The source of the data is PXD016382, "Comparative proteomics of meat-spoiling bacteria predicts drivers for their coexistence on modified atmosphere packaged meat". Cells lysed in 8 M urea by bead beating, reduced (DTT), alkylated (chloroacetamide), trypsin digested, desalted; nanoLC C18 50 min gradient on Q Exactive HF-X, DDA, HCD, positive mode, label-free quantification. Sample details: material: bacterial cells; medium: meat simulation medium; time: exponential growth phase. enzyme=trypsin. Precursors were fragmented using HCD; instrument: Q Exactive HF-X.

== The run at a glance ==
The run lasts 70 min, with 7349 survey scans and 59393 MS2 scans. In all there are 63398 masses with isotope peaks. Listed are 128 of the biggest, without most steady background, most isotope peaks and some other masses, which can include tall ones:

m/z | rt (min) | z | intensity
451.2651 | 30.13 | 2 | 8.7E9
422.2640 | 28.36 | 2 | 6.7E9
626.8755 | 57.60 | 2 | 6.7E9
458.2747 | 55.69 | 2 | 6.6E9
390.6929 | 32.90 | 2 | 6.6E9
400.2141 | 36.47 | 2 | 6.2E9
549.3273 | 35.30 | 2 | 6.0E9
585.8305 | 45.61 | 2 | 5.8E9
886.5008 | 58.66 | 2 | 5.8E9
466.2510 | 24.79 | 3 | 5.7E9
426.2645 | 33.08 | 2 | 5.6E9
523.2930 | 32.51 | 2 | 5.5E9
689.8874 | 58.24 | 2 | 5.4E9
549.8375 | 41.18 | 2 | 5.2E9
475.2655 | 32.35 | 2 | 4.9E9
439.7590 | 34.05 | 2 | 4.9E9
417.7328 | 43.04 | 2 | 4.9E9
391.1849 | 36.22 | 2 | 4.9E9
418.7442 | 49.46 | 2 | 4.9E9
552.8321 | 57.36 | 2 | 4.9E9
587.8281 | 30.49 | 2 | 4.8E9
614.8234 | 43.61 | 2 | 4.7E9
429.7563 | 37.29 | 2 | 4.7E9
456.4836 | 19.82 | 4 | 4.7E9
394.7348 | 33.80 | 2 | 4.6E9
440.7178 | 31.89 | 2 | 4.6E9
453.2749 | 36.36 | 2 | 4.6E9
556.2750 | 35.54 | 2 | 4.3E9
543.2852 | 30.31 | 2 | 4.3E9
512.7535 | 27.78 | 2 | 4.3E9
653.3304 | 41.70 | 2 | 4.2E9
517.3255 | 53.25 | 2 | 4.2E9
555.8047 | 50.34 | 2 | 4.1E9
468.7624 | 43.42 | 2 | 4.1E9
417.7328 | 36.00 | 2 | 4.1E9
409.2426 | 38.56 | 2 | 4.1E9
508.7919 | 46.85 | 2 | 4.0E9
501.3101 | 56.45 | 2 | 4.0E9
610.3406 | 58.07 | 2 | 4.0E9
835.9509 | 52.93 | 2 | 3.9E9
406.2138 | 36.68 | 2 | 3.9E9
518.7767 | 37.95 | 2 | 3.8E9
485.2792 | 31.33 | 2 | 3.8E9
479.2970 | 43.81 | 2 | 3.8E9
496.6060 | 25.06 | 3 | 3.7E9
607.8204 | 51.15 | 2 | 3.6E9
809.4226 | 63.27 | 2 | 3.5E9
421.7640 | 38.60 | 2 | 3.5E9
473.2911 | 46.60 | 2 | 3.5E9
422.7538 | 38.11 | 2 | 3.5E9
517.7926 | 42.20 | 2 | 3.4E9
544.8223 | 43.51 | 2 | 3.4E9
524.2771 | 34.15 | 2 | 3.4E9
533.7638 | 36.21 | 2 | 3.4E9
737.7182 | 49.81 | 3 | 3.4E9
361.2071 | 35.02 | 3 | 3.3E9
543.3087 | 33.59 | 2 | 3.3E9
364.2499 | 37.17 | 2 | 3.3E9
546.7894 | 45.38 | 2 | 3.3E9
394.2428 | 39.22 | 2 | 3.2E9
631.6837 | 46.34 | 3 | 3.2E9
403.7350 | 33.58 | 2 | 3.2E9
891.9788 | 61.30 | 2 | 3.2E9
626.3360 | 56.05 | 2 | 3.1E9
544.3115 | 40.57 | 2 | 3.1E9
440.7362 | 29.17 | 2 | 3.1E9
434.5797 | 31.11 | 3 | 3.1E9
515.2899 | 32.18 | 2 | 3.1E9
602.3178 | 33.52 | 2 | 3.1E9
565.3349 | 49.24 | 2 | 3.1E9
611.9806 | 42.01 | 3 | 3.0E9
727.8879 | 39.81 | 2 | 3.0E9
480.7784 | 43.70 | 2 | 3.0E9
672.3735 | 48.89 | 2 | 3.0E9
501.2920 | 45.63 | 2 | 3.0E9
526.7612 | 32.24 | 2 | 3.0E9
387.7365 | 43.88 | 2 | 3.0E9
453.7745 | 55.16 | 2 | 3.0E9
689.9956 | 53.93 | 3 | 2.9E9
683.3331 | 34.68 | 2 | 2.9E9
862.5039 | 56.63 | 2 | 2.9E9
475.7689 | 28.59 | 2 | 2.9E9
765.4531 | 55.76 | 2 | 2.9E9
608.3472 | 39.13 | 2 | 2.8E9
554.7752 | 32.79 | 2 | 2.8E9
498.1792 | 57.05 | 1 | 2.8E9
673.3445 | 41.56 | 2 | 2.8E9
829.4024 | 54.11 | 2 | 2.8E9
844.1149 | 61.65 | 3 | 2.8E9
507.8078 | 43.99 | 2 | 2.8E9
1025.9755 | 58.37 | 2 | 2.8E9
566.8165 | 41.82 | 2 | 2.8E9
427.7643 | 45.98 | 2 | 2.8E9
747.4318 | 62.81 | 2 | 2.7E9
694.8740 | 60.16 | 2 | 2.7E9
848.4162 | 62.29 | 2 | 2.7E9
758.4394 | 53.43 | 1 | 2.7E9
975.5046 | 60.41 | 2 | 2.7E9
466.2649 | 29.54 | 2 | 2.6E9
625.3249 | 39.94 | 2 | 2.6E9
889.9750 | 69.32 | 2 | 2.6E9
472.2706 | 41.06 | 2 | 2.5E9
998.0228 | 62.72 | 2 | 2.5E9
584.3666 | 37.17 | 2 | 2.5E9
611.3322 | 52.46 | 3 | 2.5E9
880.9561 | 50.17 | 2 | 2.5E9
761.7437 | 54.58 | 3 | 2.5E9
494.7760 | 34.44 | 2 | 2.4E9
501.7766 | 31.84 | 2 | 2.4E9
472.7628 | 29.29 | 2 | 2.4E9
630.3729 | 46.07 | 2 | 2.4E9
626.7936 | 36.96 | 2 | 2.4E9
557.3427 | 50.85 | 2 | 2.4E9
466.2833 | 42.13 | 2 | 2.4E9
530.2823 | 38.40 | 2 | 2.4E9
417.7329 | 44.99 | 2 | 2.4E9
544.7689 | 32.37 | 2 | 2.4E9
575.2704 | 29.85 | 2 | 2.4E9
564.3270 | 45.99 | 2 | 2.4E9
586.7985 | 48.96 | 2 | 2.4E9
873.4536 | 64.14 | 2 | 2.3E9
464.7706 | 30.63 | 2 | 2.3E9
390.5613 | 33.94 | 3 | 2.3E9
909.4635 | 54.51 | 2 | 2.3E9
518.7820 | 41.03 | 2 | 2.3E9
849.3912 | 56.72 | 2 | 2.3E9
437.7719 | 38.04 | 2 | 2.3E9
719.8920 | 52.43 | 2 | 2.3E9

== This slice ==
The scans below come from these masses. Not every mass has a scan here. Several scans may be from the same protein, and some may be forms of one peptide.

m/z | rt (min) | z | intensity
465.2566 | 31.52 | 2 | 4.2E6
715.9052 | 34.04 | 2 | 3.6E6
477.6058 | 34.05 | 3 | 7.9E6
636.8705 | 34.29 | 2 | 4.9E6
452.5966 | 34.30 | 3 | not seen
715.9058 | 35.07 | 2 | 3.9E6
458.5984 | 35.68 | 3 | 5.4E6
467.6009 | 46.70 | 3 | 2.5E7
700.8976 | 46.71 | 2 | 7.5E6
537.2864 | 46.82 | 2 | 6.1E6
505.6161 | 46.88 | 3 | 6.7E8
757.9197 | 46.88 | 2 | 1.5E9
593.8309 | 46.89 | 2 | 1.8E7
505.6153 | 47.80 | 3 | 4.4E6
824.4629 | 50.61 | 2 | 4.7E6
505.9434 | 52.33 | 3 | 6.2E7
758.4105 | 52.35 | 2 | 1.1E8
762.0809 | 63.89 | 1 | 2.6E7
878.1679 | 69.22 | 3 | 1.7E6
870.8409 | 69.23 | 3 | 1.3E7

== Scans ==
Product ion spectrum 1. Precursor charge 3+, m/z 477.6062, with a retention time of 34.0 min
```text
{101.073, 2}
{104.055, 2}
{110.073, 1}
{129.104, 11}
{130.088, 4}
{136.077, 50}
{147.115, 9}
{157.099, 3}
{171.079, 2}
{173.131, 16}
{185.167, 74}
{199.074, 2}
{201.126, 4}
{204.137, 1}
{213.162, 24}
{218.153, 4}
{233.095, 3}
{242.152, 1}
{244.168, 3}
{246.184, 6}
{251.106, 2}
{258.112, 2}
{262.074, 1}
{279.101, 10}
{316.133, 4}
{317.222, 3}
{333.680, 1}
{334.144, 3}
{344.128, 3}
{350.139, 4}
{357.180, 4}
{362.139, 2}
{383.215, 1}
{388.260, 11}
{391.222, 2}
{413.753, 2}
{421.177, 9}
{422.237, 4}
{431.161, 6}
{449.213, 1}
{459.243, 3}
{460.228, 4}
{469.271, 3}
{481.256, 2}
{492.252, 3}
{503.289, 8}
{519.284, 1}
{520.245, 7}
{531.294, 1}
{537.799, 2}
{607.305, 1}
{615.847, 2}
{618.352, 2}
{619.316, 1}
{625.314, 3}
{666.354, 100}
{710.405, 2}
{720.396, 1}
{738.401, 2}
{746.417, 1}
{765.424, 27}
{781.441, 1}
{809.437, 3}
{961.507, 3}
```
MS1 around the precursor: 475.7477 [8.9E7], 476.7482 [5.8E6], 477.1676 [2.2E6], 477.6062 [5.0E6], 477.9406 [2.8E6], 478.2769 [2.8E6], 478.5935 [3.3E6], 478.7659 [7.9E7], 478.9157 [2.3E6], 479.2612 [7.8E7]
Fragment ions: 101.073 -> immonium Q | 129.104 -> y1-18 | 130.088 -> y1-17 | 147.115 -> y1 | 173.131 -> a2 | 201.126 -> b2 | 204.137 -> y2 | 481.256 -> y8^2 | 537.799 -> y9^2 | 615.847 -> y11^2 | 961.507 -> y8
Match: TVGVISEDK[Carbamidomethyl]IQGK (20%); alternatively SIQTKIDAADQLK (10%); alternatively TVGVISED[Carbamidomethyl]KIQGK (10%); alternatively TVGVISE[Carbamidomethyl]DKIQGK (10%)
From: Aldehyde-alcohol dehydrogenase (adhE, A0A9Q3SXY5), if the peptide is right

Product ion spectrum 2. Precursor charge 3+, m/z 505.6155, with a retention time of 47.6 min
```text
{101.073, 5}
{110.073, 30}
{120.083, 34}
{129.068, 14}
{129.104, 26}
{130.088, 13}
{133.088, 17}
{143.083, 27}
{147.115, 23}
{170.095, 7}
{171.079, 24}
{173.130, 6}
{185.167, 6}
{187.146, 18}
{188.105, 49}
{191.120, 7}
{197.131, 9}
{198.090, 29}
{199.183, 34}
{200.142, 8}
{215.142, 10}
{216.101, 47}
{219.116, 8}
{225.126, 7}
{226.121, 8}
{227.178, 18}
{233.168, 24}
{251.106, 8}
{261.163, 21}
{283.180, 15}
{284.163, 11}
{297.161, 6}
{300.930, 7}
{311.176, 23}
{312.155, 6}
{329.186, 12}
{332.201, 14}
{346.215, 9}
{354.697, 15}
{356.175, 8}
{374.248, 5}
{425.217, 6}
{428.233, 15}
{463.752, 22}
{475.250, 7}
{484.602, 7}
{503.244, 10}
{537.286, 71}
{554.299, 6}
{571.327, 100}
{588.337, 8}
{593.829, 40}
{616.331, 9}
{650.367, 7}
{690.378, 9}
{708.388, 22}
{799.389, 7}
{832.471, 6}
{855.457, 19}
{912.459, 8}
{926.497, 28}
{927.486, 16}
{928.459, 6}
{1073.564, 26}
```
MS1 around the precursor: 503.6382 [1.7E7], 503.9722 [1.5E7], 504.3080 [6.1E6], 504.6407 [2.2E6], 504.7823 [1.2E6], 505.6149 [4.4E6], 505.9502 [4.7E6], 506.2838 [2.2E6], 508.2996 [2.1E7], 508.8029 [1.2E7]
Fragment ions: 101.073 -> immonium Q | 110.073 -> immonium H | 120.083 -> immonium F | 129.104 -> y1-18 | 130.088 -> y1-17 | 147.115 -> y1 | 187.146 -> internal TI-28 | 188.105 -> a2 | 191.120 -> internal FA-28 | 197.131 -> internal TI-18 | 198.090 -> b2-18 | 199.183 -> internal II-28 | 215.142 -> internal TI | 216.101 -> b2 | 219.116 -> internal FA | 226.121 -> internal PQ | 227.178 -> internal II | 233.168 -> internal IF-28 | 261.163 -> internal IF | 297.161 -> internal PQA | 311.176 -> b3-18 | 329.186 -> b3 | 332.201 -> internal IFA | 346.215 -> y3 | 354.697 -> y6^2 | 356.175 -> internal AFH | 374.248 -> internal IIF | 425.217 -> internal PQAQ | 428.233 -> y7^2 | 463.752 -> y8^2 | 503.244 -> internal FAFH | 537.286 -> y9^2 | 554.299 -> y5-17 | 571.327 -> y5 | 593.829 -> y10^2 | 650.367 -> y11^2 | 708.388 -> y6 | 855.457 -> y7 | 926.497 -> y8 | 927.486 -> b8-17 | 1073.564 -> y9
Match: NTIIFAFHPQAQK (99%)
From: Aldehyde-alcohol dehydrogenase (adhE, A0A9Q3SXY5)

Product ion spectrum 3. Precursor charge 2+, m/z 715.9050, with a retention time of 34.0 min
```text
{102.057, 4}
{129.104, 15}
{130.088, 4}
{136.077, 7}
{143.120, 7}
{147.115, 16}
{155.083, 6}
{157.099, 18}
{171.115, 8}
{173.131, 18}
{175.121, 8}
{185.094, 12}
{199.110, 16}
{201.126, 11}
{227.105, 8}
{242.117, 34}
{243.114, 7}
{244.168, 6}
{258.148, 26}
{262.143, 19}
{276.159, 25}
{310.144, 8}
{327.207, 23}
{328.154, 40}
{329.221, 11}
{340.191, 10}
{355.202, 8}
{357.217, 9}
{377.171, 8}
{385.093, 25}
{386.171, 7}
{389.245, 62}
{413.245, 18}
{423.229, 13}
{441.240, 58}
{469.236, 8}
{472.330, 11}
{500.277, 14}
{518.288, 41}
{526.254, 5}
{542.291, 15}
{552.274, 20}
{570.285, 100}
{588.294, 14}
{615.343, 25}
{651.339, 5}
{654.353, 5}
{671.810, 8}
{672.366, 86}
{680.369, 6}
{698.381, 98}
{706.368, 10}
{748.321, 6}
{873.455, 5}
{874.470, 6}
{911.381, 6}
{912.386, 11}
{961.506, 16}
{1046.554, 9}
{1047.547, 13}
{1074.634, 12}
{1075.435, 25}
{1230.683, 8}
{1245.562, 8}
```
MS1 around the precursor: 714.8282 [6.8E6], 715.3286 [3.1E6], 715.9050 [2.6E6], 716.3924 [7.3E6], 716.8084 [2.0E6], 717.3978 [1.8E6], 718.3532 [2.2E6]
Fragment ions: 102.057 -> immonium E | 129.104 -> y1-18 | 130.088 -> y1-17 | 147.115 -> y1 | 173.131 -> a2 | 201.126 -> b2 | 258.148 -> b3 | 329.221 -> a4 | 357.217 -> b4 | 874.470 -> y7 | 961.506 -> y8 | 1230.683 -> y11
Match: TVGVISEDK[Carbamidomethyl]IQGK (20%); alternatively TVGVISED[Carbamidomethyl]KIQGK (10%); alternatively TVGVISE[Carbamidomethyl]DKIQGK (10%)
From: Aldehyde-alcohol dehydrogenase (adhE, A0A9Q3SXY5), if the peptide is right

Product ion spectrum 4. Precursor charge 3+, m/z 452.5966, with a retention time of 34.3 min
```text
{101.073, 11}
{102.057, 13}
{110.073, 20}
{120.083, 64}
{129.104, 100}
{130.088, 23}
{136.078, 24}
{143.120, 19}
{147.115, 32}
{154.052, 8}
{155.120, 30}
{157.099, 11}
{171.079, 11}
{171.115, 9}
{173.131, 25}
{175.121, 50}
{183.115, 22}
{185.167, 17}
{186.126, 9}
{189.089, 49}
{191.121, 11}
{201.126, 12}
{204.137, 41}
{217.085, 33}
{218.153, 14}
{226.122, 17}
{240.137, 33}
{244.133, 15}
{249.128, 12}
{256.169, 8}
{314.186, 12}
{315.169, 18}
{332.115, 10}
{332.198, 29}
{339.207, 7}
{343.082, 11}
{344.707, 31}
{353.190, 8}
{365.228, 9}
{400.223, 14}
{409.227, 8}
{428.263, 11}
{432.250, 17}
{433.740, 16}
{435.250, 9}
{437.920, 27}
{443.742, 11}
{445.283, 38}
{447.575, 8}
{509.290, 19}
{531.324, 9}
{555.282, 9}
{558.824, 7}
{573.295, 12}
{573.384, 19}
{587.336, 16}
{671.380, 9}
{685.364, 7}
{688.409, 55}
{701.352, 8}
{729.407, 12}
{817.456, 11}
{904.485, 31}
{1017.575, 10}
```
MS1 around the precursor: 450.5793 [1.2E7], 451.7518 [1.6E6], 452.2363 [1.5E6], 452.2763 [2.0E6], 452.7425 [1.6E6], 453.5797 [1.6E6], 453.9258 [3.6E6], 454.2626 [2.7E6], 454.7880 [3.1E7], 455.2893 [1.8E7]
Fragment ions: 101.073 -> immonium Q | 102.057 -> immonium E | 129.104 -> y1-18 | 130.088 -> y1-17 | 147.115 -> y1 | 155.120 -> a2 | 183.115 -> b2 | 186.126 -> y2-18 | 204.137 -> y2 | 240.137 -> b3 | 256.169 -> internal VGV | 314.186 -> y3-18 | 315.169 -> y3-17 | 332.115 -> internal SED | 332.198 -> y3 | 339.207 -> b4 | 344.707 -> y6^2 | 400.223 -> y7-18^2 | 409.227 -> y7^2 | 443.742 -> y8-18^2 | 445.283 -> y4 | 509.290 -> y9^2 | 558.824 -> y10^2 | 573.384 -> y5 | 587.336 -> y11^2 | 671.380 -> y6-17 | 688.409 -> y6 | 817.456 -> y7 | 904.485 -> y8 | 1017.575 -> y9
Match: T[Dehydrated]VGVISEDKIQGK (85%)
From: Aldehyde-alcohol dehydrogenase (adhE, A0A9Q3SXY5)

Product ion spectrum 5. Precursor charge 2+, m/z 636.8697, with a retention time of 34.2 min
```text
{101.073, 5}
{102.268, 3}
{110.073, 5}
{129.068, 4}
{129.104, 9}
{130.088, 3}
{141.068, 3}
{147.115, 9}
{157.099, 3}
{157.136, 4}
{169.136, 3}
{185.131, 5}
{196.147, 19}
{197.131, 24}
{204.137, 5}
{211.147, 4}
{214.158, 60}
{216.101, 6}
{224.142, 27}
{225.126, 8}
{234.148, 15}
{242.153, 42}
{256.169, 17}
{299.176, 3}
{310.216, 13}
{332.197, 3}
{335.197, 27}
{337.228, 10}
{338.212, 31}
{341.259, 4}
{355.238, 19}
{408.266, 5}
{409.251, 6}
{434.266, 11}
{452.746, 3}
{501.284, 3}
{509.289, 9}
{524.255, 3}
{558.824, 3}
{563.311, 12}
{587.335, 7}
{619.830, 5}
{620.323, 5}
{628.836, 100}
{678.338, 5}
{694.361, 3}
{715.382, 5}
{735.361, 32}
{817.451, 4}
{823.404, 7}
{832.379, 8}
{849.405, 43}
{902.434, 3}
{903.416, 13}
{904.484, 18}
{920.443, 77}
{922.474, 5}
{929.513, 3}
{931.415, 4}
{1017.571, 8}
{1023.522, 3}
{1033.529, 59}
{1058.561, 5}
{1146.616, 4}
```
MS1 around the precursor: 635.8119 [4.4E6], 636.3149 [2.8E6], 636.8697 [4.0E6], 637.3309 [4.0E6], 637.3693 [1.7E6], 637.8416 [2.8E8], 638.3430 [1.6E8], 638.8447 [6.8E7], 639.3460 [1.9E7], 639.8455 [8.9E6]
Compared with scan 4, the neutral mass is about 83.04 Da lighter. Shared peaks include scan 4's y2, y3, y7, y8, y9, y9^2, y10^2 and y11^2. Shifted by that mass: that scan's b3 to 157.099 (b2 here), b4 to 256.169 (b3 here).
Fragment ions: 101.073 -> immonium Q | 129.104 -> a2 | 130.088 -> y1-17 | 147.115 -> y1 | 157.099 -> b2 | 204.137 -> y2 | 256.169 -> b3 | 332.197 -> y3 | 452.746 -> y8^2 | 509.289 -> y9^2 | 558.824 -> y10^2 | 587.335 -> y11^2 | 817.451 -> y7 | 904.484 -> y8 | 1017.571 -> y9
Match: VGVISEDKIQGK (90%)
From: Aldehyde-alcohol dehydrogenase (adhE, A0A9Q3SXY5)

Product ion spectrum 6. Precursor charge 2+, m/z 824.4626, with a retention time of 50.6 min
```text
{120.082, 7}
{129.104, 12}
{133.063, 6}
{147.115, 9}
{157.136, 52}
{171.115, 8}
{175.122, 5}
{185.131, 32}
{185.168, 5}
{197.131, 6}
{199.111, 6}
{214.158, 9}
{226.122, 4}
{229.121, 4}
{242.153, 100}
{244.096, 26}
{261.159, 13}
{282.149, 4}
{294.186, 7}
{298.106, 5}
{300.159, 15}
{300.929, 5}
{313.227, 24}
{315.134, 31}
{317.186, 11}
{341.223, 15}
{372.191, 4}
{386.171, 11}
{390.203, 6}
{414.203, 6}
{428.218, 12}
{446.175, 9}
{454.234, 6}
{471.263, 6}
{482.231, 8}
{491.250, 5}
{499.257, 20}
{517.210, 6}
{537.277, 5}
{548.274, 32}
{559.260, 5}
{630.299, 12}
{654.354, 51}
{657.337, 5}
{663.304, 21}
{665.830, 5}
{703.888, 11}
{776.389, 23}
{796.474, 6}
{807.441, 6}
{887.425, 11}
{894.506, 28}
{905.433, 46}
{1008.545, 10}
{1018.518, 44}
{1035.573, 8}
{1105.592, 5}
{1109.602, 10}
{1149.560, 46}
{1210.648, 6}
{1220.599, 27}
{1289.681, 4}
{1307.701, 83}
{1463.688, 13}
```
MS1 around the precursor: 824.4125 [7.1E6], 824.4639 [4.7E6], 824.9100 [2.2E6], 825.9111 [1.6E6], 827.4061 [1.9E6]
Fragment ions: 120.082 -> immonium F | 129.104 -> y1-18 | 147.115 -> y1 | 214.158 -> a3 | 242.153 -> b3 | 282.149 -> internal PTT-18 | 294.186 -> y2 | 300.159 -> internal PTT | 313.227 -> a4 | 341.223 -> b4 | 414.203 -> internal PTTN | 654.354 -> y12^2 | 703.888 -> y13^2 | 894.506 -> y8 | 1008.545 -> y9 | 1109.602 -> y10 | 1210.648 -> y11 | 1289.681 -> y12-18 | 1307.701 -> y12
Match: AGIVPTTNPTSTTIFK (99%)
From: Aldehyde-alcohol dehydrogenase (adhE, A0A9Q3SXY5)

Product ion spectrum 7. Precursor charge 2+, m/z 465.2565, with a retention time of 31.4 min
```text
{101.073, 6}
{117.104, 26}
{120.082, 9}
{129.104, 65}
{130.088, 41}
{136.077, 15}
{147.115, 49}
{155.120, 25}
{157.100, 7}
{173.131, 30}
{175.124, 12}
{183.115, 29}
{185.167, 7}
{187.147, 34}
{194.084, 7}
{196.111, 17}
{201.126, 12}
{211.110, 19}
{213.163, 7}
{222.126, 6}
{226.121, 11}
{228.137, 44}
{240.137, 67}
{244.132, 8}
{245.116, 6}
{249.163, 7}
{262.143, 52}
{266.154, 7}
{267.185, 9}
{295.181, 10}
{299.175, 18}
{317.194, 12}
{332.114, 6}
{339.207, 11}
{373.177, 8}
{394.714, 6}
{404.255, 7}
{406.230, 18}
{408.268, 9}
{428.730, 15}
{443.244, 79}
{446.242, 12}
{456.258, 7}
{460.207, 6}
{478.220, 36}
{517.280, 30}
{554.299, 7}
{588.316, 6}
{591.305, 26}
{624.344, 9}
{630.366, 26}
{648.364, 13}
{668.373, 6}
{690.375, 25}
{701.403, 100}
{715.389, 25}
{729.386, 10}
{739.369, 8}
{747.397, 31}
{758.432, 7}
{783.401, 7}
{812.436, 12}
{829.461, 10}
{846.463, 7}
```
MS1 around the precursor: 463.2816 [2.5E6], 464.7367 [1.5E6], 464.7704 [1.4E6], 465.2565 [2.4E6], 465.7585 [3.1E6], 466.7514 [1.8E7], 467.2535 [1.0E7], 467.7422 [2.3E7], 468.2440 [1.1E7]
Compared with scan 4, this peptide measures about 426.27 Da lighter. Recurring here: scan 4's b2, b3, b4 and y1. Moved by the same mass: that scan's y6 to 262.143 (y2 here), y8 to 478.220 (y4 here), y9 to 591.305 (y5 here).
Fragment ions: 129.104 -> y1-18 | 130.088 -> y1-17 | 147.115 -> y1 | 155.120 -> a2 | 183.115 -> b2 | 222.126 -> b3-18 | 240.137 -> b3 | 244.132 -> y2-18 | 245.116 -> y2-17 | 262.143 -> y2 | 332.114 -> internal SED | 339.207 -> b4 | 373.177 -> y3-18 | 460.207 -> y4-18 | 478.220 -> y4 | 591.305 -> y5 | 668.373 -> b7 | 690.375 -> y6 | 729.386 -> y7-18 | 747.397 -> y7 | 783.401 -> b8 | 846.463 -> y8
Match: T[Dehydrated]VGVISEDK (90%)
From: Aldehyde-alcohol dehydrogenase (adhE, A0A9Q3SXY5)

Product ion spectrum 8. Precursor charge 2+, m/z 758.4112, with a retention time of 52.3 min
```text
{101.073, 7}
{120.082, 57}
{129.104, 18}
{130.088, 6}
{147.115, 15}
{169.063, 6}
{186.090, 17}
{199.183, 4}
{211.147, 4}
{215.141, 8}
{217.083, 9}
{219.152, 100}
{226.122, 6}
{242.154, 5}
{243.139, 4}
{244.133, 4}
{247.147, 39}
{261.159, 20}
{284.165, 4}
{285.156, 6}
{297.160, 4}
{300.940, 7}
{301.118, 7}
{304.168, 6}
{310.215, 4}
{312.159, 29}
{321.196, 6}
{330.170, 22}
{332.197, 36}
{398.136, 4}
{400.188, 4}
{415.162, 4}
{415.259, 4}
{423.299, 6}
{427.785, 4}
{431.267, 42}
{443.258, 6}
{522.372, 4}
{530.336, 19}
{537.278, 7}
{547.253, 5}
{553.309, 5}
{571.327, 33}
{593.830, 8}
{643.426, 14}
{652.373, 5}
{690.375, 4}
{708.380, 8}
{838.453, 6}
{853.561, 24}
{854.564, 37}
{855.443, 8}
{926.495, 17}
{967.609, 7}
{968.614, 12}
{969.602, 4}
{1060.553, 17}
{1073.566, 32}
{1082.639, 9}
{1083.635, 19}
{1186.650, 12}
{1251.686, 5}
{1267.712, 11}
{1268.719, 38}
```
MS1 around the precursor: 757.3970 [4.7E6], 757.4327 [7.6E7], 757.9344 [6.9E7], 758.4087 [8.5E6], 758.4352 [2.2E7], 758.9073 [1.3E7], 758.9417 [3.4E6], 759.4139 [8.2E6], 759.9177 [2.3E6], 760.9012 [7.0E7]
Compared with scan 2, this peptide measures about 0.98 Da heavier. Recurring here: scan 2's y1, y5, y6, y8, y9 and y10^2. Moved by the same mass: scan 2's b2 to 217.083, b3 to 330.170.
Fragment ions: 101.073 -> immonium Q | 120.082 -> immonium F | 129.104 -> y1-18 | 130.088 -> y1-17 | 147.115 -> y1 | 217.083 -> b2 | 297.160 -> internal PQA | 312.159 -> b3-18 | 330.170 -> b3 | 415.259 -> a4 | 443.258 -> b4 | 571.327 -> y5 | 593.830 -> y10^2 | 708.380 -> y6 | 926.495 -> y8 | 1073.566 -> y9 | 1186.650 -> y10
Match: N[Deamidated]TIIFAFHPQAQK (98%)
From: Aldehyde-alcohol dehydrogenase (adhE, A0A9Q3SXY5)

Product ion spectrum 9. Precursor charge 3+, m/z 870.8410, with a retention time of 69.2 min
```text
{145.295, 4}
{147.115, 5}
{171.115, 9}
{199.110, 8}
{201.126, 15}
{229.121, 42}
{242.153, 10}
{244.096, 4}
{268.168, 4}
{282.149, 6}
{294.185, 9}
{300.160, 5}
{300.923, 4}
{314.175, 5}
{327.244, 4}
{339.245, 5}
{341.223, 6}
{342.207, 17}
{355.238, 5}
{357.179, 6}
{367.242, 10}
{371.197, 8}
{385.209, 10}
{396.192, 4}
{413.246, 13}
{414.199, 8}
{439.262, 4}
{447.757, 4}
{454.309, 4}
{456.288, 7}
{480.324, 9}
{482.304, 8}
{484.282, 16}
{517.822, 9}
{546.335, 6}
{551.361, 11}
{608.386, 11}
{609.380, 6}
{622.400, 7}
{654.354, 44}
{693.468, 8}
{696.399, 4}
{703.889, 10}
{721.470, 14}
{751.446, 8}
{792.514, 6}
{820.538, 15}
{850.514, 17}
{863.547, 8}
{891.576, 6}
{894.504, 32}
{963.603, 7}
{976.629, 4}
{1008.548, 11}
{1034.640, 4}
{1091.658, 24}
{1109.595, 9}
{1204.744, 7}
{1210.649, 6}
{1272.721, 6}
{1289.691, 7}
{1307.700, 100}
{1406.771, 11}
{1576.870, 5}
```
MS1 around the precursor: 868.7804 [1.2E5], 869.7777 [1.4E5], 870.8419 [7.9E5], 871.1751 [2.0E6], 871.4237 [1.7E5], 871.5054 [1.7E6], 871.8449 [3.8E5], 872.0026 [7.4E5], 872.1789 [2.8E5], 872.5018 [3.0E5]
Relative to scan 6, this peptide measures about 962.59 Da heavier. Recurring here: scan 6's y2, y8, y9, y10, y11, y12, y12^2 and y13^2. Shifted by that mass: that scan's b3 to 1204.744 (b13 here).
Fragment ions: 147.115 -> y1 | 171.115 -> internal LG | 199.110 -> internal PT | 201.126 -> a2 | 229.121 -> b2 | 242.153 -> internal LAG | 268.168 -> internal PLG | 282.149 -> internal PTT-18 | 294.185 -> y2 | 300.160 -> internal PTT | 314.175 -> internal ELA | 341.223 -> internal GVLA | 342.207 -> b3 | 355.238 -> internal LAGI | 413.246 -> b4 | 447.757 -> y8^2 | 456.288 -> a5 | 480.324 -> internal PLGVL | 484.282 -> b5 | 551.361 -> internal PLGVLA | 654.354 -> y12^2 | 696.399 -> y6 | 703.889 -> y13^2 | 751.446 -> b8 | 850.514 -> b9 | 894.504 -> y8 | 963.603 -> b10 | 1008.548 -> y9 | 1034.640 -> b11 | 1091.658 -> b12 | 1109.595 -> y10 | 1204.744 -> b13 | 1210.649 -> y11 | 1289.691 -> y12-18 | 1307.700 -> y12 | 1406.771 -> y13 | 1576.870 -> y15
Match: VELAAPLGVLAGIVPTTNPTSTTIFK (99%)
From: Aldehyde-alcohol dehydrogenase (adhE, A0A9Q3SXY5)

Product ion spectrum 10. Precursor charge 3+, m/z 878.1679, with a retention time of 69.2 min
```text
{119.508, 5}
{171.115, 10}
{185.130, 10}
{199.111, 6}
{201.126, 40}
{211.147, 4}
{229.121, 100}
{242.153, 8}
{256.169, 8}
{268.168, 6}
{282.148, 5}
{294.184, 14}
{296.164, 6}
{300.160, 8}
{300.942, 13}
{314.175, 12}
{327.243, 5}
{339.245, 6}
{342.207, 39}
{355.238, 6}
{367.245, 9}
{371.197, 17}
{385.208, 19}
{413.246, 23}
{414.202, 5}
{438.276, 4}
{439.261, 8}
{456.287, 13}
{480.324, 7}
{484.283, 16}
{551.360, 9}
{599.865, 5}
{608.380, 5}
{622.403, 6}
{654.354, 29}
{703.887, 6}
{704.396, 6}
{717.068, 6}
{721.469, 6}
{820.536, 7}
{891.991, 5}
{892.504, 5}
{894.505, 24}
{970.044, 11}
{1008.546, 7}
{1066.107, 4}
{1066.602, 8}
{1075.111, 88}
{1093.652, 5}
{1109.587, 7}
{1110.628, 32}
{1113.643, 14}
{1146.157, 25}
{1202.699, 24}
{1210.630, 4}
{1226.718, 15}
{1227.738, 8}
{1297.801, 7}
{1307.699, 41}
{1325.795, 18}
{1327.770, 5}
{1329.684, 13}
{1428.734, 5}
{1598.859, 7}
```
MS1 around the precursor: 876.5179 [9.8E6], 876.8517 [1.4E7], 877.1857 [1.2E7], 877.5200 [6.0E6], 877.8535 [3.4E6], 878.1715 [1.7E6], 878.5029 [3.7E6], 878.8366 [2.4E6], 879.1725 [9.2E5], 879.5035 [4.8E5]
Fragment ions: -
Match: none found

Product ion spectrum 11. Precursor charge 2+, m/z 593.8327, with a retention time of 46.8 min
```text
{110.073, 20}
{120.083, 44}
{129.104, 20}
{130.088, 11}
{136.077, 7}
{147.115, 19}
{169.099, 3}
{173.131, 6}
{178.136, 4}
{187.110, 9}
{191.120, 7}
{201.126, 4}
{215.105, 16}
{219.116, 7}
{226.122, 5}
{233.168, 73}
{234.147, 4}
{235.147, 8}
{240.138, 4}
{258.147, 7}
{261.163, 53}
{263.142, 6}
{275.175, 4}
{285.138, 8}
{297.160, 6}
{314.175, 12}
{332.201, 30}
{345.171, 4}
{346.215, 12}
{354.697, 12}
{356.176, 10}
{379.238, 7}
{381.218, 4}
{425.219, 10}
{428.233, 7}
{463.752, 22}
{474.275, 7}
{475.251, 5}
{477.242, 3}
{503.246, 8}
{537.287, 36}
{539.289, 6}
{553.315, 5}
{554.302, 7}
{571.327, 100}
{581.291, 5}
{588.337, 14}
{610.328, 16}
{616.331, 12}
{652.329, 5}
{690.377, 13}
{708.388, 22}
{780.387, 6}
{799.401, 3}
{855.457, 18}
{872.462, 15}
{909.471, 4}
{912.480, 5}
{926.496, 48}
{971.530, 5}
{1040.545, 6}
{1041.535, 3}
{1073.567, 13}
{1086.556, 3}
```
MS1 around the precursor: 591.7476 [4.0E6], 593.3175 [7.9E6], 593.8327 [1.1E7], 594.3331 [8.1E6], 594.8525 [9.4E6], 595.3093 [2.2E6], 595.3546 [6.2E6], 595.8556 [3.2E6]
Against scan 2, this peptide measures about 328.17 Da lighter. The peaks in common include scan 2's y6, y6^2, y7, y7^2, y8, y8^2, y9 and y9^2.
Fragment ions: 110.073 -> immonium H | 120.083 -> immonium F | 129.104 -> y1-18 | 130.088 -> y1-17 | 147.115 -> y1 | 191.120 -> internal FA-28 | 219.116 -> internal FA | 226.122 -> internal PQ | 233.168 -> a2 | 258.147 -> y2-17 | 261.163 -> b2 | 275.175 -> y2 | 285.138 -> internal FH | 297.160 -> internal PQA | 332.201 -> b3 | 346.215 -> y3 | 354.697 -> y6^2 | 356.176 -> internal AFH | 425.219 -> internal PQAQ | 428.233 -> y7^2 | 463.752 -> y8^2 | 474.275 -> y4 | 503.246 -> internal FAFH | 537.287 -> y9^2 | 554.302 -> y5-17 | 571.327 -> y5 | 588.337 -> a5 | 616.331 -> b5 | 708.388 -> y6 | 855.457 -> y7 | 909.471 -> y8-17 | 912.480 -> b8 | 926.496 -> y8 | 1040.545 -> b9 | 1073.567 -> y9
Match: IFAFHPQAQK (99%)
From: Aldehyde-alcohol dehydrogenase (adhE, A0A9Q3SXY5)

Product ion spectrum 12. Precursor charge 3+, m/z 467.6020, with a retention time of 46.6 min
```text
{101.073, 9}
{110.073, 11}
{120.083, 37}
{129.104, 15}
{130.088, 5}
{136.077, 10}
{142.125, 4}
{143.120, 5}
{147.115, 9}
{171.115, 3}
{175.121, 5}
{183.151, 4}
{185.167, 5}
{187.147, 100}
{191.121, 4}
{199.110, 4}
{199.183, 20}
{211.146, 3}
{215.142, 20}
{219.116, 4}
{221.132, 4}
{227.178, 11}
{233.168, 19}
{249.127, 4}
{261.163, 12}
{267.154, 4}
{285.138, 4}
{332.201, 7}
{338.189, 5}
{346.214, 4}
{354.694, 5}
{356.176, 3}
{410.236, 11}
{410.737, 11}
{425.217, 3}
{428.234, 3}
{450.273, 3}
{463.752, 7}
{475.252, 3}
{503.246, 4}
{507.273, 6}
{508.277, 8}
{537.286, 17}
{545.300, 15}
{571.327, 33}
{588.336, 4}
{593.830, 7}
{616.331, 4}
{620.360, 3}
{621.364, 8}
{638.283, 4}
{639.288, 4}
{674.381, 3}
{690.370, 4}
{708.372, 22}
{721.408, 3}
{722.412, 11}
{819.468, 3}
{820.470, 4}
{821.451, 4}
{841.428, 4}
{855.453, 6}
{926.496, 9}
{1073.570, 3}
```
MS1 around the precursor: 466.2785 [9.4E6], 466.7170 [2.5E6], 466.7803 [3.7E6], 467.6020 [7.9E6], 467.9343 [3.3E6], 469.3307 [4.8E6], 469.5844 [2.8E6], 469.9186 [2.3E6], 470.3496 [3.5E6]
Relative to scan 2, this peptide measures about 114.04 Da lighter. The peaks in common include that scan's y6^2, y7, y7^2, y8, y8^2, y9, y9^2 and y10^2. Shifted by that mass: scan 2's b3 to 215.142 (b2 here).
Fragment ions: 101.073 -> immonium Q | 110.073 -> immonium H | 120.083 -> immonium F | 129.104 -> y1-18 | 130.088 -> y1-17 | 147.115 -> y1 | 187.147 -> a2 | 191.121 -> internal FA-28 | 199.183 -> internal II-28 | 215.142 -> b2 | 219.116 -> internal FA | 227.178 -> internal II | 233.168 -> internal IF-28 | 261.163 -> internal IF | 285.138 -> internal FH | 332.201 -> internal IFA | 346.214 -> y3 | 354.694 -> y6^2 | 356.176 -> internal AFH | 425.217 -> internal PQAQ | 428.234 -> y7^2 | 463.752 -> y8^2 | 503.246 -> internal FAFH | 537.286 -> y9^2 | 571.327 -> y5 | 593.830 -> y10^2 | 855.453 -> y7 | 926.496 -> y8 | 1073.570 -> y9
Match: TIIFAFHPQAQK (99%)
From: Aldehyde-alcohol dehydrogenase (adhE, A0A9Q3SXY5)

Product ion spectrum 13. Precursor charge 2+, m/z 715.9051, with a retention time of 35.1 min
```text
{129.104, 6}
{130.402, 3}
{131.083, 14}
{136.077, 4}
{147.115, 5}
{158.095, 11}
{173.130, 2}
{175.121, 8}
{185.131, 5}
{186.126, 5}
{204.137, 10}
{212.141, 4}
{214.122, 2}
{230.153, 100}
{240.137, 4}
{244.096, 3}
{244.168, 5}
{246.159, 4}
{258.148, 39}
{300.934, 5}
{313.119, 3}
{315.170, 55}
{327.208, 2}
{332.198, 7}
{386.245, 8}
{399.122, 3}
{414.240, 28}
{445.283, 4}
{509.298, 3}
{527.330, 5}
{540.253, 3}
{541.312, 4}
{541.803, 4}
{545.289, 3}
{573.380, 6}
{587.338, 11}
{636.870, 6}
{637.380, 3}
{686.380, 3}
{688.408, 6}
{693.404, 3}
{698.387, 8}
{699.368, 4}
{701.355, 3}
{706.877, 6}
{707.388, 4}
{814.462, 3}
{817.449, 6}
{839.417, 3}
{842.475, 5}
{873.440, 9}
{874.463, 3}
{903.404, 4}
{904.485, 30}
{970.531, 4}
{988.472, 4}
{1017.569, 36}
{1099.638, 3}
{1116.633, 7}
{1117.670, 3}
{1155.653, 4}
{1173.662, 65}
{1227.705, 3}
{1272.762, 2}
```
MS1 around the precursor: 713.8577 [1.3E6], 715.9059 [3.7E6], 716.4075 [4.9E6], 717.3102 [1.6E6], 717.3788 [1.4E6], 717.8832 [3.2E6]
Compared with scan 4, the neutral mass is about 75.03 Da heavier. Shared peaks include that scan's y3, y4, y5, y6, y7, y8, y9 and y11^2. Moved by the same mass: scan 4's b2 to 258.148, b3 to 315.170, b4 to 414.240.
Fragment ions: 129.104 -> y1-18 | 131.083 -> a1 | 147.115 -> y1 | 186.126 -> y2-18 | 204.137 -> y2 | 230.153 -> a2 | 240.137 -> b2-18 | 258.148 -> b2 | 315.170 -> b3 | 332.198 -> y3 | 386.245 -> a4 | 414.240 -> b4 | 445.283 -> y4 | 527.330 -> b5 | 541.803 -> b10-17^2 | 573.380 -> y5 | 587.338 -> y11^2 | 636.870 -> y12^2 | 688.408 -> y6 | 707.388 -> precursor-17^2 | 817.449 -> y7 | 904.485 -> y8 | 1017.569 -> y9 | 1116.633 -> y10 | 1155.653 -> y11-18 | 1173.662 -> y11
Match: [Carbamidomethyl]-TVGVISEDKIQGK (80%)
From: Aldehyde-alcohol dehydrogenase (adhE, A0A9Q3SXY5), if the peptide is right

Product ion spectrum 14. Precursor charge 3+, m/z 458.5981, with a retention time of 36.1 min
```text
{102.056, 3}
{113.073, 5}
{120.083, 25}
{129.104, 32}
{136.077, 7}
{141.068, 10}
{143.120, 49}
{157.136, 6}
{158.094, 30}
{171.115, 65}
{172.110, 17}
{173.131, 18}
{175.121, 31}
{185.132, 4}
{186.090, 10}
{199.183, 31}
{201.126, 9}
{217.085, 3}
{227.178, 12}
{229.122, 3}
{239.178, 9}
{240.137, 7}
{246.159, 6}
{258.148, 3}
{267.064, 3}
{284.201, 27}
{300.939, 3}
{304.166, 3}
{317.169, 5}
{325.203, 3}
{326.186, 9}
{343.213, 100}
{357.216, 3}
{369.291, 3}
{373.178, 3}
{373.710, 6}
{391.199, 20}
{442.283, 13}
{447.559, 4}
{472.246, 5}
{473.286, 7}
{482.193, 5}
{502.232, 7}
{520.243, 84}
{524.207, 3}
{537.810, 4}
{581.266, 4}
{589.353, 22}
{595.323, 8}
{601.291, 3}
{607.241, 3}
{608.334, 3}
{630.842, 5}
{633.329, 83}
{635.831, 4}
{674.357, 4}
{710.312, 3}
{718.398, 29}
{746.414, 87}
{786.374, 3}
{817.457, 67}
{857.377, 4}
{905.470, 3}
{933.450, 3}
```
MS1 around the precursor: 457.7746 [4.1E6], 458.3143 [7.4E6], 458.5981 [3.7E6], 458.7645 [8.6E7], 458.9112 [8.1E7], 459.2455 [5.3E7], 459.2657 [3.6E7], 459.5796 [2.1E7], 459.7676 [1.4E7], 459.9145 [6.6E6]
Against scan 4, this peptide measures about 18.00 Da heavier. Recurring here: scan 4's y7. Moved by the same mass: that scan's b2 to 201.126, b3 to 258.148, b4 to 357.216.
Fragment ions: 102.056 -> immonium E | 173.131 -> a2 | 201.126 -> b2 | 240.137 -> b3-18 | 258.148 -> b3 | 357.216 -> b4 | 817.457 -> y7
Match: TVGVISEDKIQGK (85%)
From: Aldehyde-alcohol dehydrogenase (adhE, A0A9Q3SXY5)

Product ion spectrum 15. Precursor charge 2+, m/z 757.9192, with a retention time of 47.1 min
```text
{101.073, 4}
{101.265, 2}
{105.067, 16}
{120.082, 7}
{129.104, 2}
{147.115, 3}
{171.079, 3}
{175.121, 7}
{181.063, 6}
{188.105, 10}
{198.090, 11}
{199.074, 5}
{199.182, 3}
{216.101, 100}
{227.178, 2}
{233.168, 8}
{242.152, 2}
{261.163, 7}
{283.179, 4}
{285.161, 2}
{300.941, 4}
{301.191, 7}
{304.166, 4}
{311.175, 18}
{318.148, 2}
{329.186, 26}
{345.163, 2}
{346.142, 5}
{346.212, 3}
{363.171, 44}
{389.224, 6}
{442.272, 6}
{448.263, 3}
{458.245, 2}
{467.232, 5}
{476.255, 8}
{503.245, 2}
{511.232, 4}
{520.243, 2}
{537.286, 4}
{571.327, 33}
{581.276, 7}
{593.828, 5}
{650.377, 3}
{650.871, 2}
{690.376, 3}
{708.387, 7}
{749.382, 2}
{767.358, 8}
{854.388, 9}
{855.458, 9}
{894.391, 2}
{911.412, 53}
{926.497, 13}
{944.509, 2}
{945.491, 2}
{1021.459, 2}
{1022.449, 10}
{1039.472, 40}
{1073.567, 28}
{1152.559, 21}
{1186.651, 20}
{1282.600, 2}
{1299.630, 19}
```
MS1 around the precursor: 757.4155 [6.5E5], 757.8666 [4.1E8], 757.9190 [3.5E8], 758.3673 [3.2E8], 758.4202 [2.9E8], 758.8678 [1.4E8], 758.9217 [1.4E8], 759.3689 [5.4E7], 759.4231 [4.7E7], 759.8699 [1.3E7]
Same neutral mass as scan 2, at another charge and at about the same time. Recurring here: that scan's y5, y6, y7, y8, y9, y9^2, y10^2 and y11^2.
Fragment ions: 101.073 -> immonium Q | 120.082 -> immonium F | 129.104 -> y1-18 | 147.115 -> y1 | 188.105 -> a2 | 198.090 -> b2-18 | 199.074 -> b2-17 | 199.182 -> internal II-28 | 216.101 -> b2 | 227.178 -> internal II | 233.168 -> internal IF-28 | 261.163 -> internal IF | 301.191 -> a3 | 311.175 -> b3-18 | 329.186 -> b3 | 346.212 -> y3 | 442.272 -> b4 | 503.245 -> internal FAFH | 537.286 -> y9^2 | 571.327 -> y5 | 593.828 -> y10^2 | 650.377 -> y11^2 | 708.387 -> y6 | 855.458 -> y7 | 926.497 -> y8 | 944.509 -> b8 | 1073.567 -> y9 | 1186.651 -> y10
Match: NTIIFAFHPQAQK (99%)
From: Aldehyde-alcohol dehydrogenase (adhE, A0A9Q3SXY5)
Another precursor seems to contribute: SQFLQGSWNYER (2+), giving 175.121 -> y1 | 304.166 -> y2 | 363.171 -> b3 | 467.232 -> y3 | 476.255 -> b4 | 581.276 -> y4 | 767.358 -> y5 | 854.388 -> y6 | 911.412 -> y7 | 1039.472 -> y8 | 1152.559 -> y9 | 1299.630 -> y10

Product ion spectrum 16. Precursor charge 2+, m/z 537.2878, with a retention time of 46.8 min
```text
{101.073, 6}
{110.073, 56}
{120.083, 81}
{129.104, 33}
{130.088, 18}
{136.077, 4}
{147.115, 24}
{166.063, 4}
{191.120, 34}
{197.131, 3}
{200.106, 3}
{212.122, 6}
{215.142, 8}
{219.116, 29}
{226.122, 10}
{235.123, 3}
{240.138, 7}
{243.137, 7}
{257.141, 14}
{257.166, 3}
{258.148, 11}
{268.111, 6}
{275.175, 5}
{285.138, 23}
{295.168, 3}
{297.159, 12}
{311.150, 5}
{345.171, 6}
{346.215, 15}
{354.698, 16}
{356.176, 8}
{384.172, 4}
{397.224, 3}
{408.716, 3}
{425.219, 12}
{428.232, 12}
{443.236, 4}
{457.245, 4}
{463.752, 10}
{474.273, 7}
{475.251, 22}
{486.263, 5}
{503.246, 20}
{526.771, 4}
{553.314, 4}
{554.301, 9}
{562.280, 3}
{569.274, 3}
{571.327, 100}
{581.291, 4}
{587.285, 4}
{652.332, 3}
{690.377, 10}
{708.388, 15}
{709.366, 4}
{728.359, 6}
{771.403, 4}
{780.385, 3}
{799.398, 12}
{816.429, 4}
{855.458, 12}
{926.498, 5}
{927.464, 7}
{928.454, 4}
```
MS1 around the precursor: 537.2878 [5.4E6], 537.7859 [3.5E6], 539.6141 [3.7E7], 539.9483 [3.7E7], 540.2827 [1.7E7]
Against scan 11, the neutral mass is about 113.09 Da lighter. Recurring here: that scan's y4, y5, y6, y6^2, y7, y7^2, y8 and y8^2. Shifted by that mass: that scan's b3 to 219.116 (b2 here), b5 to 503.246 (b4 here), b8 to 799.398 (b7 here), b9 to 927.464 (b8 here).
Fragment ions: 101.073 -> immonium Q | 110.073 -> immonium H | 120.083 -> immonium F | 129.104 -> y1-18 | 130.088 -> y1-17 | 147.115 -> y1 | 191.120 -> a2 | 200.106 -> internal QA | 219.116 -> b2 | 226.122 -> internal PQ | 235.123 -> internal HP | 257.141 -> internal FH-28 | 257.166 -> y2-18 | 258.148 -> y2-17 | 275.175 -> y2 | 285.138 -> internal FH | 297.159 -> internal PQA | 346.215 -> y3 | 354.698 -> y6^2 | 356.176 -> internal AFH | 425.219 -> internal PQAQ | 428.232 -> y7^2 | 457.245 -> y4-17 | 463.752 -> y8^2 | 474.273 -> y4 | 475.251 -> a4 | 503.246 -> b4 | 554.301 -> y5-17 | 571.327 -> y5 | 708.388 -> y6 | 728.359 -> b6 | 771.403 -> a7 | 799.398 -> b7 | 855.458 -> y7 | 926.498 -> y8 | 927.464 -> b8
Match: FAFHPQAQK (99%)
From: Aldehyde-alcohol dehydrogenase (adhE, A0A9Q3SXY5)

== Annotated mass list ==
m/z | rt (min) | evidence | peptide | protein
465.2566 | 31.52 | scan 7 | T[Dehydrated]VGVISEDK | adhE
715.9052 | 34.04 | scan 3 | TVGVISEDK[Carbamidomethyl]IQGK (only a guess) | adhE, if the peptide is right
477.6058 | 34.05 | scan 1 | TVGVISEDK[Carbamidomethyl]IQGK (only a guess) | adhE, if the peptide is right
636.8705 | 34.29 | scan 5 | VGVISEDKIQGK | adhE
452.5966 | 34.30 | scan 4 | T[Dehydrated]VGVISEDKIQGK | adhE
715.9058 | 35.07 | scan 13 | [Carbamidomethyl]-TVGVISEDKIQGK (uncertain) | adhE, if the peptide is right
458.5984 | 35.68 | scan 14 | TVGVISEDKIQGK | adhE
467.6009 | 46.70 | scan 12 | TIIFAFHPQAQK | adhE
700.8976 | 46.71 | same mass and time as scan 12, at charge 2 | TIIFAFHPQAQK | adhE
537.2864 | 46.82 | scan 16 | FAFHPQAQK | adhE
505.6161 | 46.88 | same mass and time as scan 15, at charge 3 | NTIIFAFHPQAQK | adhE
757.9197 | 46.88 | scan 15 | NTIIFAFHPQAQK | adhE
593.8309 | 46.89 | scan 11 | IFAFHPQAQK | adhE
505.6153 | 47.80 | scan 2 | NTIIFAFHPQAQK | adhE
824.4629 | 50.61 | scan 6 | AGIVPTTNPTSTTIFK | adhE
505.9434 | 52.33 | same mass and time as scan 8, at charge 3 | N[Deamidated]TIIFAFHPQAQK | adhE
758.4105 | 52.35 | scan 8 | N[Deamidated]TIIFAFHPQAQK | adhE
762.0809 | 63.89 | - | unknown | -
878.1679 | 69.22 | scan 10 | unknown | -
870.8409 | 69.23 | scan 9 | VELAAPLGVLAGIVPTTNPTSTTIFK | adhE

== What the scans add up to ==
- Scans 2, 4, 5, 6, 7, 8, 9, 11, 12, 14, 15 and 16: 9 peptides of Aldehyde-alcohol dehydrogenase (adhE, A0A9Q3SXY5). These scans cover residues 106-144 and 153-165 of its 900 residues. Scans 1, 3 and 13 may belong here too.